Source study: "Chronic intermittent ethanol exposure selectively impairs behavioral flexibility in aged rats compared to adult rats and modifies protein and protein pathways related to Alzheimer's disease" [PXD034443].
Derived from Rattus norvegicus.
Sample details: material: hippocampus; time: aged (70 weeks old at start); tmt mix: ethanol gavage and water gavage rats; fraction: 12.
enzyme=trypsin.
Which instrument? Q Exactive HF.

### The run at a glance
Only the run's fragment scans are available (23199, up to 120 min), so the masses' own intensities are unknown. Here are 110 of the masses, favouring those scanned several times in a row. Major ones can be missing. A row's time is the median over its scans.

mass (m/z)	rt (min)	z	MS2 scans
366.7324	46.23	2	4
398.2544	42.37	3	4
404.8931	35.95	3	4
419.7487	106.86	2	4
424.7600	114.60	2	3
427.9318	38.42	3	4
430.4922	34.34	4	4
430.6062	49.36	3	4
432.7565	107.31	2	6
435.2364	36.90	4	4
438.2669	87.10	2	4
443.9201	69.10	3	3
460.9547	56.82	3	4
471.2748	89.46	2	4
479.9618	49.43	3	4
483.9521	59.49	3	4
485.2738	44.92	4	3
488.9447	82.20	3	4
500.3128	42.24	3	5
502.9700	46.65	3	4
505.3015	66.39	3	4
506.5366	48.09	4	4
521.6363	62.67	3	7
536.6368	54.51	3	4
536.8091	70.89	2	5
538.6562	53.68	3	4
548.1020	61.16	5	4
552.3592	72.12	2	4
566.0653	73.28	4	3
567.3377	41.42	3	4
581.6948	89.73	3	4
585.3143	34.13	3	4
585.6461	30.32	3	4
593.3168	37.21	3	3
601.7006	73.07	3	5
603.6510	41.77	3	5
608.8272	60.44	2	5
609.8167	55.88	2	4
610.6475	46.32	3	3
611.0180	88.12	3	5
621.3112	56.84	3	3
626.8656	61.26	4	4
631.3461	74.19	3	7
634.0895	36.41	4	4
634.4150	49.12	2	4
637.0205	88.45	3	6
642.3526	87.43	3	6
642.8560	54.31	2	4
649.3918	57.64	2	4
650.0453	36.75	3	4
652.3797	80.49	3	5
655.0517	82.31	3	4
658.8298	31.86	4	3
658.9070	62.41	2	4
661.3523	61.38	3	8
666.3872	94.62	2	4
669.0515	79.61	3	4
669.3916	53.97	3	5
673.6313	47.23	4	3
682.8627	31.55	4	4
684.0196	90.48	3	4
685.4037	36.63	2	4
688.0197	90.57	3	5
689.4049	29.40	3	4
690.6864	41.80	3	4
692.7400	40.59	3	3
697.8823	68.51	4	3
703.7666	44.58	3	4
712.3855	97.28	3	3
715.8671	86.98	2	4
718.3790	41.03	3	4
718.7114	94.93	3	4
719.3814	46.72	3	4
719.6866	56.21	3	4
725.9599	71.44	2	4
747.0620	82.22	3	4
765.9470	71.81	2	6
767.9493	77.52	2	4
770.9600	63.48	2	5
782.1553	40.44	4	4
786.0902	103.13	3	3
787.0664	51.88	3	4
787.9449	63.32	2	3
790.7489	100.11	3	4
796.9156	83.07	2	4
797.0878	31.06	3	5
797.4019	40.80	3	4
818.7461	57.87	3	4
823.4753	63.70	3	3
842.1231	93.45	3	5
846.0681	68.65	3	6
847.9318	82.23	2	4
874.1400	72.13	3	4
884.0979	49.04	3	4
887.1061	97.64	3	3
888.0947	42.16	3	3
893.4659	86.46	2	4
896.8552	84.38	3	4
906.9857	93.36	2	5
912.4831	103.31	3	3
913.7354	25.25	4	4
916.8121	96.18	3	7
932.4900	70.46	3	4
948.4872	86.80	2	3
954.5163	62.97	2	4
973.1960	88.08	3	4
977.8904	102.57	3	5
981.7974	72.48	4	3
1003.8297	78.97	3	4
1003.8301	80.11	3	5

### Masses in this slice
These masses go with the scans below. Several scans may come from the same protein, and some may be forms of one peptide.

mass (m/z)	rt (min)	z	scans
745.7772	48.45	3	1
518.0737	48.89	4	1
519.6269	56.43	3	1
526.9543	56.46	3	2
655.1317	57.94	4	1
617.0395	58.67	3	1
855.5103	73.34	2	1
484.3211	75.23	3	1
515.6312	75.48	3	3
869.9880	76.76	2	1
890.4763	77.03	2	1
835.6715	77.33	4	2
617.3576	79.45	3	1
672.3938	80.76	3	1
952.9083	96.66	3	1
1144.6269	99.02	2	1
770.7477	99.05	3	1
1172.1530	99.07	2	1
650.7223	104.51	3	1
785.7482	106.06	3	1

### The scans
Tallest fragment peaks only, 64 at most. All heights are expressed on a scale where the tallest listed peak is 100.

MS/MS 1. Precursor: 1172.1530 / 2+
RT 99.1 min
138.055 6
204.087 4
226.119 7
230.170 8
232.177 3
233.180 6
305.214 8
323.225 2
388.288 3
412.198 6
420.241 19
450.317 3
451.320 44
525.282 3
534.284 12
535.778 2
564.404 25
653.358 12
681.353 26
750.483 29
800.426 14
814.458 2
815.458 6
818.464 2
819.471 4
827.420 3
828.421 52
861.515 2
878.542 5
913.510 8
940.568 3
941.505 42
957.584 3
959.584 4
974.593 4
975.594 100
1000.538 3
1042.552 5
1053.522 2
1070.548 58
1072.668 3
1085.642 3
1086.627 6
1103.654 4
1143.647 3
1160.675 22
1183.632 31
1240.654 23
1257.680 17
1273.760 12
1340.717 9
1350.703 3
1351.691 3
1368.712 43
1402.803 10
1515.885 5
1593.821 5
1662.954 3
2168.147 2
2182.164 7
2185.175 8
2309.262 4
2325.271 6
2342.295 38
Leading candidate: (+304.21)-DNFFIELGQPQWLK(+304.21)
Assignment confidence: almost certain
Source protein: Sodium/calcium exchanger 2 (Slc8a2, P48768)
Fragment annotation: 226.119 is int. QP; 305.214 is cleaved tag; 412.198 is int. PQW; 420.241 is b1; 451.320 is y1; 525.282 is int. PQWL; 534.284 is b2; 564.404 is y2; 653.358 is a3; 681.353 is b3; 750.483 is y3; 800.426 is a4; 828.421 is b4; 861.515 is y4-NH3; 878.542 is y4; 913.510 is a5; 941.505 is b5; 975.594 is y5; 1042.552 is a6; 1053.522 is b6-NH3; 1070.548 is b6; 1086.627 is y6-NH3; 1103.654 is y6; 1143.647 is y7-NH3; 1160.675 is y7; 1183.632 is b7; 1240.654 is b8; 1273.760 is y8; 1340.717 is a9; 1350.703 is b9-H2O; 1351.691 is b9-NH3; 1368.712 is b9; 1402.803 is y9; 1515.885 is y10; 1593.821 is b11; 1662.954 is y11

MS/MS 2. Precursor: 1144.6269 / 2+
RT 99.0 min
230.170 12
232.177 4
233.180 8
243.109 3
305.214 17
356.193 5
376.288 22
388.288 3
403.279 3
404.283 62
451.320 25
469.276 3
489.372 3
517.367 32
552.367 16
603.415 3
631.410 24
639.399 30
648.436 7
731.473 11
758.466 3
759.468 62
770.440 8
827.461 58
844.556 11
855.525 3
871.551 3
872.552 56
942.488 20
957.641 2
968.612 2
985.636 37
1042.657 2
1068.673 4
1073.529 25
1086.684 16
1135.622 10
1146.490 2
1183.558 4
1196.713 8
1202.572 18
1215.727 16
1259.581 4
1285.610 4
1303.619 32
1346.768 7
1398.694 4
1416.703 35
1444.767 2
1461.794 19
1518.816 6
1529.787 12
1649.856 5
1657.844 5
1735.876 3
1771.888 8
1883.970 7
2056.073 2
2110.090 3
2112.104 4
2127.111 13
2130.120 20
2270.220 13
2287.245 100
Leading candidate: (+304.21)-VINQILTEMDGMSTK(+304.21)
Assignment confidence: almost certain
Source protein: Transitional endoplasmic reticulum ATPase (Vcp, P46462)
Fragment annotation: 243.109 is int. NQ; 305.214 is cleaved tag; 356.193 is int. INQ; 376.288 is a1; 404.283 is b1; 451.320 is y1; 469.276 is int. INQI; 489.372 is a2; 517.367 is b2; 552.367 is y2; 603.415 is a3; 631.410 is b3; 639.399 is y3; 731.473 is a4; 759.468 is b4; 770.440 is y4; 827.461 is y5; 844.556 is a5; 855.525 is b5-NH3; 872.552 is b5; 942.488 is y6; 957.641 is a6; 968.612 is b6-NH3; 985.636 is b6; 1068.673 is b7-H2O; 1073.529 is y7; 1086.684 is b7; 1135.622 is p-H2O++; 1202.572 is y8; 1215.727 is b8; 1285.610 is y9-H2O; 1303.619 is y9; 1346.768 is b9; 1398.694 is y10-H2O; 1416.703 is y10; 1444.767 is b10-NH3; 1461.794 is b10; 1518.816 is b11; 1529.787 is y11; 1649.856 is b12; 1657.844 is y12; 1771.888 is y13

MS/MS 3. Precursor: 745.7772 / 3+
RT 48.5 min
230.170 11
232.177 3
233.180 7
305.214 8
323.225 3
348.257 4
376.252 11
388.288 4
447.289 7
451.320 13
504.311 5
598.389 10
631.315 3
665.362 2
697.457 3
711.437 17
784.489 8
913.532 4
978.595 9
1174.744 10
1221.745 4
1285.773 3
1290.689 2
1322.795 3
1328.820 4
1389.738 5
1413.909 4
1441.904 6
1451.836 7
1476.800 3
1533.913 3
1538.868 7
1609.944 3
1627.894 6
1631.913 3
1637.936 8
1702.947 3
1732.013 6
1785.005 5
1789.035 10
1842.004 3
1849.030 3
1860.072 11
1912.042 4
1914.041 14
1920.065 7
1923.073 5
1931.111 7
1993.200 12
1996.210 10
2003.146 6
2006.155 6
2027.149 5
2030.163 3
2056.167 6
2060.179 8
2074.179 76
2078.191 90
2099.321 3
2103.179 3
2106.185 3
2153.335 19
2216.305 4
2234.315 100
Leading candidate: (+304.21)-AAGPTSK(+304.21)TESVFK(+304.21)
Assignment confidence: almost certain
Source protein: NADH:ubiquinone oxidoreductase subunit V3 (Ndufv3, G3V644)
Fragment annotation: 305.214 is cleaved tag; 348.257 is a1; 376.252 is b1; 447.289 is b2; 451.320 is y1; 504.311 is b3; 598.389 is y2; 697.457 is y3; 784.489 is y4; 913.532 is y5; 1221.745 is b7; 1322.795 is b8; 1451.836 is b9; 1533.913 is y8; 1538.868 is b10; 1609.944 is a11; 1637.936 is b11; 1732.013 is y10; 1785.005 is b12; 1789.035 is y11; 1860.072 is y12

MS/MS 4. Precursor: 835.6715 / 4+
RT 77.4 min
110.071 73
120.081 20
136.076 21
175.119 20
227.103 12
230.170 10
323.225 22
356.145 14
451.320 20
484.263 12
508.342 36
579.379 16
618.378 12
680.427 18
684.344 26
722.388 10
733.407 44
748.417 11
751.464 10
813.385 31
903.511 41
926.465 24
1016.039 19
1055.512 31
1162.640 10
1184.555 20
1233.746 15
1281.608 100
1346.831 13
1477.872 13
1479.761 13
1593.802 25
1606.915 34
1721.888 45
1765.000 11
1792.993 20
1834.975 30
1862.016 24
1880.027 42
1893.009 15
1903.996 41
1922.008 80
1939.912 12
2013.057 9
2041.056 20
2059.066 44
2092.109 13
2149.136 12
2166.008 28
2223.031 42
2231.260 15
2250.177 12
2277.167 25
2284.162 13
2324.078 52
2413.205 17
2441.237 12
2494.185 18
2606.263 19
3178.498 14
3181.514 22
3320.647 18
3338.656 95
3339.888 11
Leading candidate: (+304.21)-EALDLGITGPEGIEISHPEELEAEATHR plus a sodium ion in place of a proton (+21.982 Da), site not determined
Assignment confidence: highly likely
Source protein: Dihydropyrimidinase-related protein 5 (Dpysl5, Q9JHU0)
Fragment annotation: 110.071 is immonium H; 175.119 is y1; 227.103 is int. PE; 356.145 is int. PEE; 484.263 is y4; 618.378 is b3; 684.344 is y6; 733.407 is b4; 813.385 is y7; 903.511 is b6; 926.465 is y8; 1055.512 is y9; 1184.555 is y10; 1281.608 is y11; 1479.761 is b12; 1721.888 is b14; 1834.975 is b15; 1903.996 is b16-H2O; 1922.008 is b16; 2041.056 is b17-H2O; 2059.066 is b17; 2166.008 is y19; 2223.031 is y20; 2324.078 is y21; 2494.185 is y23

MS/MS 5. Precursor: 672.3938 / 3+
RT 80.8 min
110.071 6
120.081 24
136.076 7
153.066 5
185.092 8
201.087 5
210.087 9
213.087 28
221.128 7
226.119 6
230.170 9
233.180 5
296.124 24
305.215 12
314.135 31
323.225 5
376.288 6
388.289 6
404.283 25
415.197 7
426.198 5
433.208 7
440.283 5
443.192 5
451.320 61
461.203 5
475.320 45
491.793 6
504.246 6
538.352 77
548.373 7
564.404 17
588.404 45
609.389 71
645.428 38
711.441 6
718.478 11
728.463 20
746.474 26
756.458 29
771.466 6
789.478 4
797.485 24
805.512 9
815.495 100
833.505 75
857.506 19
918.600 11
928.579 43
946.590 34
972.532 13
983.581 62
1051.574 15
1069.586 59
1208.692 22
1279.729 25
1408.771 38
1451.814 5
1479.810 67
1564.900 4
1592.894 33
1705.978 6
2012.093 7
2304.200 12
Leading candidate: (+304.21)-VALGTSIPDTFASK(+304.21)
Assignment confidence: almost certain
Source protein: Sodium/calcium exchanger 2 (Slc8a2, P48768)
Fragment annotation: 120.081 is immonium F; 185.092 is int. PD-CO; 213.087 is int. PD; 296.124 is int. PDT-H2O; 305.215 is cleaved tag; 314.135 is int. PDT; 376.288 is a1; 404.283 is b1; 451.320 is y1; 461.203 is int. PDTF; 475.320 is b2; 538.352 is y2; 588.404 is b3; 609.389 is y3; 645.428 is b4; 718.478 is a5; 728.463 is b5-H2O; 746.474 is b5; 756.458 is y4; 805.512 is a6; 815.495 is b6-H2O; 833.505 is b6; 857.506 is y5; 918.600 is a7; 928.579 is b7-H2O; 946.590 is b7; 972.532 is y6; 1051.574 is y7-H2O; 1069.586 is y7

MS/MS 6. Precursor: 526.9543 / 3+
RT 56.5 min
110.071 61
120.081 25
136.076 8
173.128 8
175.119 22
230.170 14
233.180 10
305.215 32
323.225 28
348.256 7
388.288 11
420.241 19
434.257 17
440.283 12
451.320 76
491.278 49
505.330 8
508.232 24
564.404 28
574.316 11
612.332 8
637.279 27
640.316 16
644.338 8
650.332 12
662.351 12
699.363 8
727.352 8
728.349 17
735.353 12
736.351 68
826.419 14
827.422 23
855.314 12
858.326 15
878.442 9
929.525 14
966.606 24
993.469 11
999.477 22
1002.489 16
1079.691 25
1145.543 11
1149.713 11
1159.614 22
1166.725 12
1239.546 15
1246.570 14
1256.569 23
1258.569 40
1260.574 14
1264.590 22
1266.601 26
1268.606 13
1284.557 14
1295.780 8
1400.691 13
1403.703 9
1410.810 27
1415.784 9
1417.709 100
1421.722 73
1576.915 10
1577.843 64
Leading candidate: (+304.21)-DTEIDDLK(+304.21), carrying a sodium ion in place of a proton (+21.982 Da) at an undetermined site
Assignment confidence: about even
Source protein: Syntaphilin (Snph, B5DF41), if the peptide is right
Fragment annotation: 305.215 is cleaved tag; 420.241 is b1; 451.320 is y1; 564.404 is y2; 650.332 is b3; 878.442 is b5; 929.525 is y5; 1159.614 is y7

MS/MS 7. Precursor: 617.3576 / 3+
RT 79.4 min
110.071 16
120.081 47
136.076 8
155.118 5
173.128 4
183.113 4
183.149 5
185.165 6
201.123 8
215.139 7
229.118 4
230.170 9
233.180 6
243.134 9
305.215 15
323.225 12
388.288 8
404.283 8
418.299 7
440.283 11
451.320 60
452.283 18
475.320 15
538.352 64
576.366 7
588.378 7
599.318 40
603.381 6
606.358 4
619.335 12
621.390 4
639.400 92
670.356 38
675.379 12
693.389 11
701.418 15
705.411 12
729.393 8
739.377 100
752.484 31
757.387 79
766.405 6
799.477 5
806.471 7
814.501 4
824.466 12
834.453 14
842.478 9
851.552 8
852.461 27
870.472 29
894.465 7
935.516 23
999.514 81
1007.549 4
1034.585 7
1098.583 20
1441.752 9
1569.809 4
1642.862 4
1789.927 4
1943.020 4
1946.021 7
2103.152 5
Leading candidate: (+304.21)-FM(+15.99)ASIEVITSK(+304.21)
Assignment confidence: almost certain
Source protein: Sodium/calcium exchanger 2 (Slc8a2, P48768)
Fragment annotation: 120.081 is immonium F; 173.128 is int. SI-CO; 183.113 is int. SI-H2O; 201.123 is int. SI; 215.139 is int. IT; 229.118 is int. EV; 243.134 is int. IE; 305.215 is cleaved tag; 451.320 is y1; 452.283 is b1; 538.352 is y2; 599.318 is b2; 606.358 is b3-CH4SO; 621.390 is y3-H2O; 639.400 is y3; 670.356 is b3; 693.389 is b4-CH4SO; 729.393 is a4; 739.377 is b4-H2O; 752.484 is y4; 757.387 is b4; 806.471 is b5-CH4SO; 842.478 is a5; 851.552 is y5; 852.461 is b5-H2O; 870.472 is b5; 935.516 is b6-CH4SO; 999.514 is b6; 1034.585 is b7-CH4SO; 1098.583 is b7

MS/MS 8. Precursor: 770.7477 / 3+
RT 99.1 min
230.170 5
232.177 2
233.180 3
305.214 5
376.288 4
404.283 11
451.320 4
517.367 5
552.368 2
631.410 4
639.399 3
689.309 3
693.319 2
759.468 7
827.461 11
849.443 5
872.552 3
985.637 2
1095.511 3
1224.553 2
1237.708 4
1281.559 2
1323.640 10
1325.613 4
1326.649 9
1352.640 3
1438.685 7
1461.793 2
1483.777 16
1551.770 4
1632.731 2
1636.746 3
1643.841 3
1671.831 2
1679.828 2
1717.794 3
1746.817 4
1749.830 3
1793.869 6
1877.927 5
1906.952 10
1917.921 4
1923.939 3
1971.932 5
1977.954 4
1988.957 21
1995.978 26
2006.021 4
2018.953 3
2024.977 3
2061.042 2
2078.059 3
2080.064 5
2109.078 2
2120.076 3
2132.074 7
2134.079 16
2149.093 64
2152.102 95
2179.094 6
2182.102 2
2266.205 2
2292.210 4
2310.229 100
Against scan 2, the neutral mass is about 21.98 Da heavier. Shared peaks include scan 2's b3, b4, b5, b6, y1, y2, y3 and y5. Shifted by that mass: that scan's b8 to 1237.708, b10 to 1483.777, b12 to 1671.831, y8 to 1224.553, y9 to 1325.613.
Leading candidate: (+304.21)-VINQILTEMDGMSTK(+304.21) with a sodium ion in place of a proton (+21.982 Da); the site is not settled
Assignment confidence: highly likely
Source protein: Transitional endoplasmic reticulum ATPase (Vcp, P46462)
Fragment annotation: 305.214 is cleaved tag; 376.288 is a1; 404.283 is b1; 451.320 is y1; 517.367 is b2; 552.368 is y2; 631.410 is b3; 639.399 is y3; 759.468 is b4; 827.461 is y5; 872.552 is b5; 985.637 is b6; 1224.553 is y8; 1237.708 is b8; 1325.613 is y9; 1438.685 is y10; 1483.777 is b10; 1551.770 is y11; 1643.841 is a12; 1671.831 is b12; 1679.828 is y12; 1793.869 is y13; 1906.952 is y14; 2310.229 is p

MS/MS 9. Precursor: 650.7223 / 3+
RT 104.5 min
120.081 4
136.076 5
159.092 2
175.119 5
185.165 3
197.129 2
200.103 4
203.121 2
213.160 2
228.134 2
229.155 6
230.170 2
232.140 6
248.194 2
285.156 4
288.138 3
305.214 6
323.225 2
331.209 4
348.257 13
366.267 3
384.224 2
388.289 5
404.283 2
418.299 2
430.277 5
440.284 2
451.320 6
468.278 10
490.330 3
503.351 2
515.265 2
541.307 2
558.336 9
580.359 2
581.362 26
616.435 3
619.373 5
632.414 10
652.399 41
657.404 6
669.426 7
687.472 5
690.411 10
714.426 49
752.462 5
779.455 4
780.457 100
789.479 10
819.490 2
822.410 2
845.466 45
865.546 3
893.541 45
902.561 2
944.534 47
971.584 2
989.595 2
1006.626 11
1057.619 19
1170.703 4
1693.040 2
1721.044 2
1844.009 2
Leading candidate: (+304.21)-YLAQIIVMGVQVVGR
Assignment confidence: almost certain
Source protein: Presequence translocase associated motor 16 (Pam16, A0A8I5ZMD9)
Fragment annotation: 136.076 is immonium Y; 175.119 is y1; 185.165 is int. IV-CO; 200.103 is int. AQ; 213.160 is int. IV; 228.134 is int. VQ; 232.140 is y2; 285.156 is int. GVQ; 288.138 is int. VMG; 305.214 is cleaved tag; 331.209 is y3; 384.224 is int. GVQV; 430.277 is y4; 440.284 is a1; 468.278 is b1; 541.307 is y5-NH3; 558.336 is y5; 581.362 is b2; 652.399 is b3; 657.404 is y6; 714.426 is y7; 752.462 is a4; 780.457 is b4; 845.466 is y8; 865.546 is a5; 893.541 is b5; 944.534 is y9; 989.595 is b6-NH3; 1006.626 is b6; 1057.619 is y10; 1170.703 is y11

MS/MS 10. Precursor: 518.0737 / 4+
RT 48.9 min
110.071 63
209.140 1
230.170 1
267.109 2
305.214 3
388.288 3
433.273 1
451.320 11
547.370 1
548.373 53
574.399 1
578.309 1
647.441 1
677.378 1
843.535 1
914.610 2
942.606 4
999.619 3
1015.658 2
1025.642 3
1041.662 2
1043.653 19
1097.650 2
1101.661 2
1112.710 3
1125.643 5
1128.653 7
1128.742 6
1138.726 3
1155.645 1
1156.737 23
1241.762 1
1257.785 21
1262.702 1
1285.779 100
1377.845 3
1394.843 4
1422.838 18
Leading candidate: (+304.21)-IRPTAVTLEHVPK(+304.21)
Assignment confidence: almost certain
Source protein: Similar to SUN2 (Predicted), isoform CRA_a (Sun2, A6HST7)
Fragment annotation: 110.071 is immonium H; 267.109 is int. EH; 305.214 is cleaved tag; 451.320 is y1; 548.373 is y2; 574.399 is b2; 647.441 is y3; 843.535 is b5; 914.610 is a6; 942.606 is b6; 1015.658 is a7; 1025.642 is b7-H2O; 1043.653 is b7; 1128.742 is a8; 1138.726 is b8-H2O; 1156.737 is b8; 1257.785 is a9; 1285.779 is b9; 1394.843 is a10; 1422.838 is b10

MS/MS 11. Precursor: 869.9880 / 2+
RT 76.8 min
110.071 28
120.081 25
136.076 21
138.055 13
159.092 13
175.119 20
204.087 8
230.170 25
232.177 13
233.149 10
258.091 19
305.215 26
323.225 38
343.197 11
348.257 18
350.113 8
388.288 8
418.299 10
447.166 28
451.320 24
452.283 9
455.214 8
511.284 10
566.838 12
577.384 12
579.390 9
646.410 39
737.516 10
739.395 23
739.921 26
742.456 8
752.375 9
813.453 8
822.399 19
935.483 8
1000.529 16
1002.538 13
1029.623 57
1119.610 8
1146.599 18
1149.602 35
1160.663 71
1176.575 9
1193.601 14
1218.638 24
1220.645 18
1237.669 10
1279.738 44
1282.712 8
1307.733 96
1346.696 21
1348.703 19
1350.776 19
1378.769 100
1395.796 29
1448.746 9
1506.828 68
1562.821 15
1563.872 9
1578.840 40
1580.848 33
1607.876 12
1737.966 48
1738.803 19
Leading candidate: (+304.21)-K(+304.21)YEMFAQTL
Assignment confidence: almost certain
Source protein: Transitional endoplasmic reticulum ATPase (Vcp, P46462)
Fragment annotation: 120.081 is immonium F; 136.076 is immonium Y; 233.149 is y2; 305.215 is cleaved tag; 343.197 is y3-H2O; 737.516 is b1; 1029.623 is b3; 1160.663 is b4; 1279.738 is a5; 1307.733 is b5; 1350.776 is a6; 1378.769 is b6; 1506.828 is b7; 1607.876 is b8

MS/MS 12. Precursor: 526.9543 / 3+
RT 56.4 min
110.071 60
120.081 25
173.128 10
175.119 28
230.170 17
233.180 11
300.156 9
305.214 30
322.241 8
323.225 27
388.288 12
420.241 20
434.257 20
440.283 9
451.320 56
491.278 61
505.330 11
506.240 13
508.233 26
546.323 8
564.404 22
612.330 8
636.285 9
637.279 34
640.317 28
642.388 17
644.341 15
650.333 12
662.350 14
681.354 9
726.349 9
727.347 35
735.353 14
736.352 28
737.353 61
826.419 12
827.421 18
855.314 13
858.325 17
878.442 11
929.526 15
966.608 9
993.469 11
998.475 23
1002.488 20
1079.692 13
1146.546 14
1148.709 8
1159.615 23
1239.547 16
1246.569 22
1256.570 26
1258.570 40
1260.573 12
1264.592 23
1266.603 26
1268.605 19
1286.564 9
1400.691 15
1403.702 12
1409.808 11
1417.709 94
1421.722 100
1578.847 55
Leading candidate: (+304.21)-DTEIDDLK(+304.21), carrying a sodium ion in place of a proton (+21.982 Da) at an undetermined site
Assignment confidence: about even
Source protein: Syntaphilin (Snph, B5DF41), if the peptide is right
Fragment annotation: 305.214 is cleaved tag; 420.241 is b1; 451.320 is y1; 564.404 is y2; 650.333 is b3; 878.442 is b5; 929.526 is y5; 1159.615 is y7; 1578.847 is p

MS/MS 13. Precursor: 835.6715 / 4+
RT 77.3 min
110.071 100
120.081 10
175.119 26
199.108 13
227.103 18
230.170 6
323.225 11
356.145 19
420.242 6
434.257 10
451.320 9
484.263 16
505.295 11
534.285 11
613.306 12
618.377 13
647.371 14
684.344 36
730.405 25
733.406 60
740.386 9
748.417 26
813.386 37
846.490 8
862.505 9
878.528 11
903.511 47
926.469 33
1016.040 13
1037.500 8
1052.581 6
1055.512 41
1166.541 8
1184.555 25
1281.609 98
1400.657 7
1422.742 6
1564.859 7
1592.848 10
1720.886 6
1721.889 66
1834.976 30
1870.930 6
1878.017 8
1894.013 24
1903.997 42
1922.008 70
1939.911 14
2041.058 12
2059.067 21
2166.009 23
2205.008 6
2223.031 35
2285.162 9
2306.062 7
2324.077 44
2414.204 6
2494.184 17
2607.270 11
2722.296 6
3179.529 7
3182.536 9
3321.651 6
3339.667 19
The same precursor as scan 4 and at about the same time. Shared peaks include scan 4's y8, y9, y10, y11, y19, y20, y21 and y23.
Leading candidate: (+304.21)-EALDLGITGPEGIEISHPEELEAEATHR and a sodium ion in place of a proton (+21.982 Da), position not fixed by the fragments
Assignment confidence: highly likely
Source protein: Dihydropyrimidinase-related protein 5 (Dpysl5, Q9JHU0)
Fragment annotation: 110.071 is immonium H; 175.119 is y1; 199.108 is int. PE-CO; 227.103 is int. PE; 356.145 is int. PEE; 434.257 is b1; 484.263 is y4; 505.295 is b2; 613.306 is y5; 618.377 is b3; 684.344 is y6; 733.406 is b4; 813.386 is y7; 846.490 is b5; 903.511 is b6; 926.469 is y8; 1037.500 is y9-H2O; 1055.512 is y9; 1166.541 is y10-H2O; 1184.555 is y10; 1281.609 is y11; 1400.657 is y12-H2O; 1422.742 is b11; 1564.859 is a13; 1592.848 is b13; 1721.889 is b14; 1834.976 is b15; 1894.013 is a16; 1903.997 is b16-H2O; 1922.008 is b16; 2041.058 is b17-H2O; 2059.067 is b17; 2166.009 is y19; 2205.008 is y20-H2O; 2223.031 is y20; 2285.162 is b19; 2306.062 is y21-H2O; 2324.077 is y21; 2414.204 is b20; 2494.184 is y23; 2607.270 is y24; 2722.296 is y25; 3339.667 is p

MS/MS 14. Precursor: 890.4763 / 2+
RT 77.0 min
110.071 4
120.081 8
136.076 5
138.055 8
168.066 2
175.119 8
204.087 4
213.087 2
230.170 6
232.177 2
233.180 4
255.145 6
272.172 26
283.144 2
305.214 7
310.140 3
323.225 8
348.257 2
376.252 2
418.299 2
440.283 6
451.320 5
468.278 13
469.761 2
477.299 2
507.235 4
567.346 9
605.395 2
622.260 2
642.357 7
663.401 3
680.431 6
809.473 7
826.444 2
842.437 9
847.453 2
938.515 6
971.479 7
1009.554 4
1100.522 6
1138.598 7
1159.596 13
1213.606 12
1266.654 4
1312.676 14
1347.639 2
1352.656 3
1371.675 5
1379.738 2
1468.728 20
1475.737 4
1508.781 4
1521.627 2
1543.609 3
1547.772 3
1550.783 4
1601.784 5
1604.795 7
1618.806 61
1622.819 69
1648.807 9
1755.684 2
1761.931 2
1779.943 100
Leading candidate: (+304.21)-YVLEEAEQLEPR
Assignment confidence: almost certain
Source protein: Pre-mRNA-splicing factor 38B (Prpf38a, D3ZGL5)
Fragment annotation: 136.076 is immonium Y; 175.119 is y1; 255.145 is y2-NH3; 272.172 is y2; 305.214 is cleaved tag; 440.283 is a1; 468.278 is b1; 567.346 is b2; 642.357 is y5; 680.431 is b3; 809.473 is b4; 842.437 is y7; 938.515 is b5; 971.479 is y8; 1009.554 is b6; 1100.522 is y9; 1138.598 is b7; 1213.606 is y10; 1266.654 is b8; 1312.676 is y11; 1379.738 is b9; 1508.781 is b10; 1779.943 is p

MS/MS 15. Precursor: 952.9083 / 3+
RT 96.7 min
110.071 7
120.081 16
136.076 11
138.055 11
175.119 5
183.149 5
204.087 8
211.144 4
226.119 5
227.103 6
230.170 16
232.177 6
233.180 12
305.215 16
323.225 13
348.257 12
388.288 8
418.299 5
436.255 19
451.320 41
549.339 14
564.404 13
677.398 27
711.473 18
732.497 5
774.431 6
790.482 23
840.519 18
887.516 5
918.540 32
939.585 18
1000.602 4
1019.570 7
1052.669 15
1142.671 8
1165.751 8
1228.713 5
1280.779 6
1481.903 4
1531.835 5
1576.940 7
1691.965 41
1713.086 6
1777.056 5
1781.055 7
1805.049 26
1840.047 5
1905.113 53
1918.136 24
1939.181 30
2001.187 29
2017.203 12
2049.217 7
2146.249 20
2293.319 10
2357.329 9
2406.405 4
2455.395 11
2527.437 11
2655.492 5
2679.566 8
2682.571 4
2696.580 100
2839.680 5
Leading candidate: (+304.21)-MLQIQPEK(+304.21)DIIVEFIK(+304.21)
Assignment confidence: almost certain
Source protein: Pre-mRNA-splicing factor 38B (Prpf38a, D3ZGL5)
Fragment annotation: 120.081 is immonium F; 226.119 is int. QP; 227.103 is int. PE; 305.215 is cleaved tag; 436.255 is b1; 451.320 is y1; 549.339 is b2; 564.404 is y2; 677.398 is b3; 711.473 is y3; 774.431 is int. PEK(+304.21)D; 790.482 is b4; 840.519 is y4; 887.516 is int. PEK(+304.21)DI; 918.540 is b5; 939.585 is y5; 1000.602 is int. PEK(+304.21)DII; 1052.669 is y6; 1165.751 is y7; 1280.779 is y8; 1576.940 is b8; 1691.965 is b9; 1713.086 is y9; 1777.056 is a10; 1805.049 is b10; 1918.136 is b11; 1939.181 is y11; 2017.203 is b12; 2049.217 is y12-H2O; 2146.249 is b13; 2293.319 is b14; 2406.405 is b15

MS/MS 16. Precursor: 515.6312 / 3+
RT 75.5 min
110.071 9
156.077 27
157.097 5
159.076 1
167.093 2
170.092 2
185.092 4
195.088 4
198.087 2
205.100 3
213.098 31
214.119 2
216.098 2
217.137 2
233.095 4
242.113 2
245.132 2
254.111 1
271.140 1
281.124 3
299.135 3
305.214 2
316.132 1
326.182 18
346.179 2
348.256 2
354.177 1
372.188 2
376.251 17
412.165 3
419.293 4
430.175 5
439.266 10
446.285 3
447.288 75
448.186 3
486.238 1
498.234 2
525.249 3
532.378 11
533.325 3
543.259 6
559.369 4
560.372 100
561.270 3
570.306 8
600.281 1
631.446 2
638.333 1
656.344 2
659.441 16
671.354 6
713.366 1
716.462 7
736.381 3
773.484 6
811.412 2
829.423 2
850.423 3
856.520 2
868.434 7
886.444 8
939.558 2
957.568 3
Leading candidate: (+304.21)-AALVGGTTMIIGH
Assignment confidence: almost certain
Source protein: Dihydropyrimidinase-related protein 5 (Dpysl5, Q9JHU0)
Fragment annotation: 110.071 is immonium H; 156.077 is y1; 157.097 is int. VG; 159.076 is int. GT; 195.088 is y2-H2O; 198.087 is int. GGT-H2O; 205.100 is int. TM-CO; 213.098 is y2; 214.119 is int. VGG; 216.098 is int. GGT; 217.137 is int. MI-CO; 233.095 is int. TM; 245.132 is int. MI; 305.214 is cleaved tag; 326.182 is y3; 346.179 is int. TMI; 348.256 is a1; 376.251 is b1; 419.293 is a2; 439.266 is y4; 447.288 is b2; 532.378 is a3; 560.372 is b3; 570.306 is y5; 631.446 is a4; 659.441 is b4; 671.354 is y6; 716.462 is b5; 773.484 is b6; 811.412 is y8-H2O; 829.423 is y8; 856.520 is b7-H2O; 868.434 is y9-H2O; 886.444 is y9; 957.568 is b8-H2O

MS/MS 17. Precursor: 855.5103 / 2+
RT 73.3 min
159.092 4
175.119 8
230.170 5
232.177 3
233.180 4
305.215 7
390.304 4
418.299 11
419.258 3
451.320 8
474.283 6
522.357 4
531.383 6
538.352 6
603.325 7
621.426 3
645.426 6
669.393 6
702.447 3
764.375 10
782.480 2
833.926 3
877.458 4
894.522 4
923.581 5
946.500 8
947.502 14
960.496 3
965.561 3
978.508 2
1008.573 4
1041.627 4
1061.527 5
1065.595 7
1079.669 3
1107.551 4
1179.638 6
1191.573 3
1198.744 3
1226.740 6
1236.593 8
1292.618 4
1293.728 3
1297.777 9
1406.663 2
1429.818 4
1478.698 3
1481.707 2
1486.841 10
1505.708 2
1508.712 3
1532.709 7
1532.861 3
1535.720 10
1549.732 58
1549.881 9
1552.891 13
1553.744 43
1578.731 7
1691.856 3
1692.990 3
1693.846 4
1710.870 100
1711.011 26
Leading candidate: (+304.21)-LINGPEIMSK(+304.21)
Assignment confidence: highly likely
Source protein: Transitional endoplasmic reticulum ATPase (Vcp, P46462)
Fragment annotation: 305.215 is cleaved tag; 390.304 is a1; 418.299 is b1; 451.320 is y1; 531.383 is b2; 538.352 is y2; 645.426 is b3; 669.393 is y3; 702.447 is b4; 782.480 is y4; 1008.573 is y6; 1041.627 is b7; 1065.595 is y7; 1179.638 is y8

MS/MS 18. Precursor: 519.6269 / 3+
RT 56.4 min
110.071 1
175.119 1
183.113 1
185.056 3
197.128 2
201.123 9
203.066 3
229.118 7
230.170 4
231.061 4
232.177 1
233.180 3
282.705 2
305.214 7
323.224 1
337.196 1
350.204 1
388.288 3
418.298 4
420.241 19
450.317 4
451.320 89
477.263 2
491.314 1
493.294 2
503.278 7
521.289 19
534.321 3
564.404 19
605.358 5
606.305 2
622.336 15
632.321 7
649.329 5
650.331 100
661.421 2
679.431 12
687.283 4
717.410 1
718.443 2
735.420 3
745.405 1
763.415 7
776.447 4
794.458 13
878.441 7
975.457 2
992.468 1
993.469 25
Leading candidate: (+304.21)-DTEIDDLK(+304.21)
Assignment confidence: almost certain
Source protein: Syntaphilin (Snph, B5DF41)
Fragment annotation: 201.123 is int. ID-CO; 203.066 is int. DD-CO; 229.118 is int. ID; 231.061 is int. DD; 282.705 is y2++; 305.214 is cleaved tag; 420.241 is b1; 451.320 is y1; 493.294 is a2; 503.278 is b2-H2O; 521.289 is b2; 564.404 is y2; 622.336 is a3; 632.321 is b3-H2O; 650.331 is b3; 661.421 is y3-H2O; 679.431 is y3; 735.420 is a4; 745.405 is b4-H2O; 763.415 is b4; 776.447 is y4-H2O; 794.458 is y4; 878.441 is b5; 975.457 is b6-H2O; 993.469 is b6

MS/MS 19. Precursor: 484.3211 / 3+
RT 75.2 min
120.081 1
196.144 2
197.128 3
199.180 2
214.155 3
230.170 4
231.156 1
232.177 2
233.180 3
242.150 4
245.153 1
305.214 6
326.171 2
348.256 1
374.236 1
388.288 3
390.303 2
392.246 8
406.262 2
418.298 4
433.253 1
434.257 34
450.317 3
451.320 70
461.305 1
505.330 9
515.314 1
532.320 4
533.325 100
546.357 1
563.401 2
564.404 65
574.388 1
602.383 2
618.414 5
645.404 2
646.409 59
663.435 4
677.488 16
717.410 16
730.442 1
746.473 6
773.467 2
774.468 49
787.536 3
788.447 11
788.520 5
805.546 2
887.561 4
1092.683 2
Leading candidate: (+304.21)-EVIQILK(+304.21)
Assignment confidence: more likely than not
Not ruled out: (+304.21)-EVLQLLK(+304.21), less likely; (+304.21)-EVIQLIK(+304.21), less likely; (+304.21)-EVLQILK(+304.21), less likely
The I/L forms fit the peaks equally well.
Source protein: Sodium/calcium exchanger 2 (Slc8a2, P48768) (or a close relative)
Fragment annotation for the first candidate: 214.155 is int. IQ-CO; 242.150 is int. IQ; 305.214 is cleaved tag; 406.262 is a1; 434.257 is b1; 451.320 is y1; 505.330 is a2; 515.314 is b2-H2O; 533.325 is b2; 564.404 is y2; 618.414 is a3; 646.409 is b3; 677.488 is y3; 746.473 is a4; 774.468 is b4; 787.536 is y4-H2O; 788.520 is y4-NH3; 805.546 is y4

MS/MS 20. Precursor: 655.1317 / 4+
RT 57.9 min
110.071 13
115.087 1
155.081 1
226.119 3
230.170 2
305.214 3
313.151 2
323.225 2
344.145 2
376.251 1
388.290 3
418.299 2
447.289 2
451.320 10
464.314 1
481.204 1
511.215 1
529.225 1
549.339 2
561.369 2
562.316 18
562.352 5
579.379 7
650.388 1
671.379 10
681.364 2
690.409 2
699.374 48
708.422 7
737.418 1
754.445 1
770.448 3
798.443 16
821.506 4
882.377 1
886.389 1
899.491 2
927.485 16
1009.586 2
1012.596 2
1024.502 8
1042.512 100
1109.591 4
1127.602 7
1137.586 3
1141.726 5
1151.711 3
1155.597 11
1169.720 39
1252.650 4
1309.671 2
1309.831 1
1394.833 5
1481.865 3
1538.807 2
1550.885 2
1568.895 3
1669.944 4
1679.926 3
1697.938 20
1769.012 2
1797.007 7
Leading candidate: (+304.21)-LMTSK(+304.21)PQSSEVLEQK(+304.21)
Assignment confidence: almost certain
Source protein: NADH:ubiquinone oxidoreductase subunit V3 (Ndufv3, G3V644)
Fragment annotation: 305.214 is cleaved tag; 313.151 is int. PQS; 418.299 is b1; 451.320 is y1; 529.225 is int. PQSSE; 549.339 is b2; 561.369 is y2-H2O; 562.352 is y2-NH3; 579.379 is y2; 650.388 is b3; 690.409 is y3-H2O; 708.422 is y3; 737.418 is b4; 821.506 is y4; 1141.726 is a5; 1151.711 is b5-H2O; 1169.720 is b5; 1394.833 is b7; 1481.865 is b8; 1550.885 is b9-H2O; 1568.895 is b9; 1669.944 is a10; 1679.926 is b10-H2O; 1697.938 is b10; 1769.012 is a11; 1797.007 is b11

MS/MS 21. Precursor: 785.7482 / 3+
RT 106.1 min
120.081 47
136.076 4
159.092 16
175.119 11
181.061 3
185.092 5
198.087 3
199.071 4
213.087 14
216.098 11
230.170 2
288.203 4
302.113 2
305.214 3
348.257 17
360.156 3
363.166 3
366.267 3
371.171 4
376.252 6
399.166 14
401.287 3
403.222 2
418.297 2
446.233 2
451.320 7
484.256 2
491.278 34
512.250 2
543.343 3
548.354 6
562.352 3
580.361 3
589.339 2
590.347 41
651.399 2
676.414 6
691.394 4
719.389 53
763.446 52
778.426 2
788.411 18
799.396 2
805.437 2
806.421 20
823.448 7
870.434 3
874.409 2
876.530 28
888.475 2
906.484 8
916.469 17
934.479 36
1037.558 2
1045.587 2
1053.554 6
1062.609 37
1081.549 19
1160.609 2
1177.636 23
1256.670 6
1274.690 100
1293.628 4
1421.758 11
Leading candidate: (+304.21)-ADVESQFPDWISQFLLR
Assignment confidence: almost certain
Source protein: Similar to SUN2 (Predicted), isoform CRA_a (Sun2, A6HST7)
Fragment annotation: 120.081 is immonium F; 159.092 is immonium W; 175.119 is y1; 185.092 is int. PD-CO; 198.087 is int. SQ-H2O; 213.087 is int. PD; 216.098 is int. SQ; 288.203 is y2; 302.113 is int. DW; 305.214 is cleaved tag; 348.257 is a1; 360.156 is int. FPD; 363.166 is int. SQF; 376.252 is b1; 399.166 is int. PDW; 401.287 is y3; 491.278 is b2; 512.250 is int. PDWI; 548.354 is y4; 562.352 is a3; 590.347 is b3; 676.414 is y5; 691.394 is a4; 719.389 is b4; 763.446 is y6; 778.426 is a5; 788.411 is b5-H2O; 806.421 is b5; 876.530 is y7; 906.484 is a6; 916.469 is b6-H2O; 934.479 is b6; 1045.587 is y8-NH3; 1053.554 is a7; 1062.609 is y8; 1081.549 is b7; 1177.636 is y9; 1256.670 is y10-H2O; 1274.690 is y10; 1293.628 is b9; 1421.758 is y11

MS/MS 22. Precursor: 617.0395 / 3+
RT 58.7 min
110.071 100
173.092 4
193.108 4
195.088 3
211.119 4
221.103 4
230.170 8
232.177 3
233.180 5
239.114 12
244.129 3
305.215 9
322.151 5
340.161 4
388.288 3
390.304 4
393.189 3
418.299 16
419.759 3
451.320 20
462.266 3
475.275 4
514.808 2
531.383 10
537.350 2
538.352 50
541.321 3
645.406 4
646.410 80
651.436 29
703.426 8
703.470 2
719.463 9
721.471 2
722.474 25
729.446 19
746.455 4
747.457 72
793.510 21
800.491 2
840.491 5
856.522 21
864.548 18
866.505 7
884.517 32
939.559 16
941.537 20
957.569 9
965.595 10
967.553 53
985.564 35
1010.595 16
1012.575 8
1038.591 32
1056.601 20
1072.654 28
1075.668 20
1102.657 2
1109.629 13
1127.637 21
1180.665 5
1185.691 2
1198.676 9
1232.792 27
Leading candidate: (+304.21)-LLDTHTAAALSK(+304.21)
Assignment confidence: almost certain
Source protein: NADH:ubiquinone oxidoreductase subunit V3 (Ndufv3, G3V644)
Fragment annotation: 110.071 is immonium H; 173.092 is int. TA; 211.119 is int. TH-CO; 221.103 is int. TH-H2O; 239.114 is int. TH; 244.129 is int. TAA; 305.215 is cleaved tag; 322.151 is int. THT-H2O; 340.161 is int. THT; 390.304 is a1; 418.299 is b1; 451.320 is y1; 531.383 is b2; 538.352 is y2; 646.410 is b3; 651.436 is y3; 719.463 is a4; 722.474 is y4; 729.446 is b4-H2O; 747.457 is b4; 793.510 is y5; 856.522 is a5; 864.548 is y6; 866.505 is b5-H2O; 884.517 is b5; 957.569 is a6; 965.595 is y7; 967.553 is b6-H2O; 985.564 is b6; 1038.591 is b7-H2O; 1056.601 is b7; 1102.657 is y8; 1109.629 is b8-H2O; 1127.637 is b8; 1180.665 is b9-H2O; 1185.691 is y9-H2O; 1198.676 is b9

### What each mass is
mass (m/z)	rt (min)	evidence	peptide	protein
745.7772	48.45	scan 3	(+304.21)-AAGPTSK(+304.21)TESVFK(+304.21)	Ndufv3
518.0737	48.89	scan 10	(+304.21)-IRPTAVTLEHVPK(+304.21)	Sun2
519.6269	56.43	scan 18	(+304.21)-DTEIDDLK(+304.21)	Snph
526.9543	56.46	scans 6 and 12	(+304.21)-DTEIDDLK(+304.21) with a sodium ion in place of a proton (+21.982 Da); the site is not settled (only a guess)	Snph, if the peptide is right
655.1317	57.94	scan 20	(+304.21)-LMTSK(+304.21)PQSSEVLEQK(+304.21)	Ndufv3
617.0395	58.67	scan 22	(+304.21)-LLDTHTAAALSK(+304.21)	Ndufv3
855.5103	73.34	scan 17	(+304.21)-LINGPEIMSK(+304.21)	Vcp
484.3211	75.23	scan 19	(+304.21)-EVIQILK(+304.21) (I or L uncertain)	Slc8a2 (or a close relative)
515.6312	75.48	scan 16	(+304.21)-AALVGGTTMIIGH	Dpysl5
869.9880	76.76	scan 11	(+304.21)-K(+304.21)YEMFAQTL	Vcp
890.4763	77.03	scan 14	(+304.21)-YVLEEAEQLEPR	Prpf38a
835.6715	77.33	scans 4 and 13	(+304.21)-EALDLGITGPEGIEISHPEELEAEATHR and a sodium ion in place of a proton (+21.982 Da), position not fixed by the fragments	Dpysl5
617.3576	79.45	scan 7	(+304.21)-FM(+15.99)ASIEVITSK(+304.21)	Slc8a2
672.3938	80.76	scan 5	(+304.21)-VALGTSIPDTFASK(+304.21)	Slc8a2
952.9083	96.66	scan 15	(+304.21)-MLQIQPEK(+304.21)DIIVEFIK(+304.21)	Prpf38a
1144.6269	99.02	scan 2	(+304.21)-VINQILTEMDGMSTK(+304.21)	Vcp
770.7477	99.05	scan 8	(+304.21)-VINQILTEMDGMSTK(+304.21) + a sodium ion in place of a proton (+21.982 Da) (site open)	Vcp
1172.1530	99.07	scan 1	(+304.21)-DNFFIELGQPQWLK(+304.21)	Slc8a2
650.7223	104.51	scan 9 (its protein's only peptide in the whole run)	(+304.21)-YLAQIIVMGVQVVGR	Pam16 (rests on one peptide)
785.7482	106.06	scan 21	(+304.21)-ADVESQFPDWISQFLLR	Sun2

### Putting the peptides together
- Scans 1, 5, 7 and 19: 4 peptides of Sodium/calcium exchanger 2 (Slc8a2, P48768). These scans cover residues 93-103, 314-320, 605-618 and 789-802 of its 921 residues. 1 of the peptides could also come from a close relative.
- Scans 2, 8, 11 and 17: 3 peptides of Transitional endoplasmic reticulum ATPase (Vcp, P46462). These scans cover residues 268-277, 600-614 and 754-762 of its 806 residues.
- Scans 3, 20 and 22: 3 peptides of NADH:ubiquinone oxidoreductase subunit V3 (Ndufv3, G3V644). These scans cover residues 45-57, 68-79 and 237-251 of its 458 residues.
- Scans 4, 13 and 16: 2 peptides of Dihydropyrimidinase-related protein 5 (Dpysl5, Q9JHU0). These scans cover residues 88-100 and 204-231 of its 564 residues.
- Scans 10 and 21: 2 peptides of Similar to SUN2 (Predicted), isoform CRA_a (Sun2, A6HST7). These scans cover residues 464-480 and 632-644 of its 730 residues.
- Scans 14 and 15: 2 peptides of Pre-mRNA-splicing factor 38B (Prpf38a, D3ZGL5). These scans cover residues 77-92 and 169-180 of its 362 residues.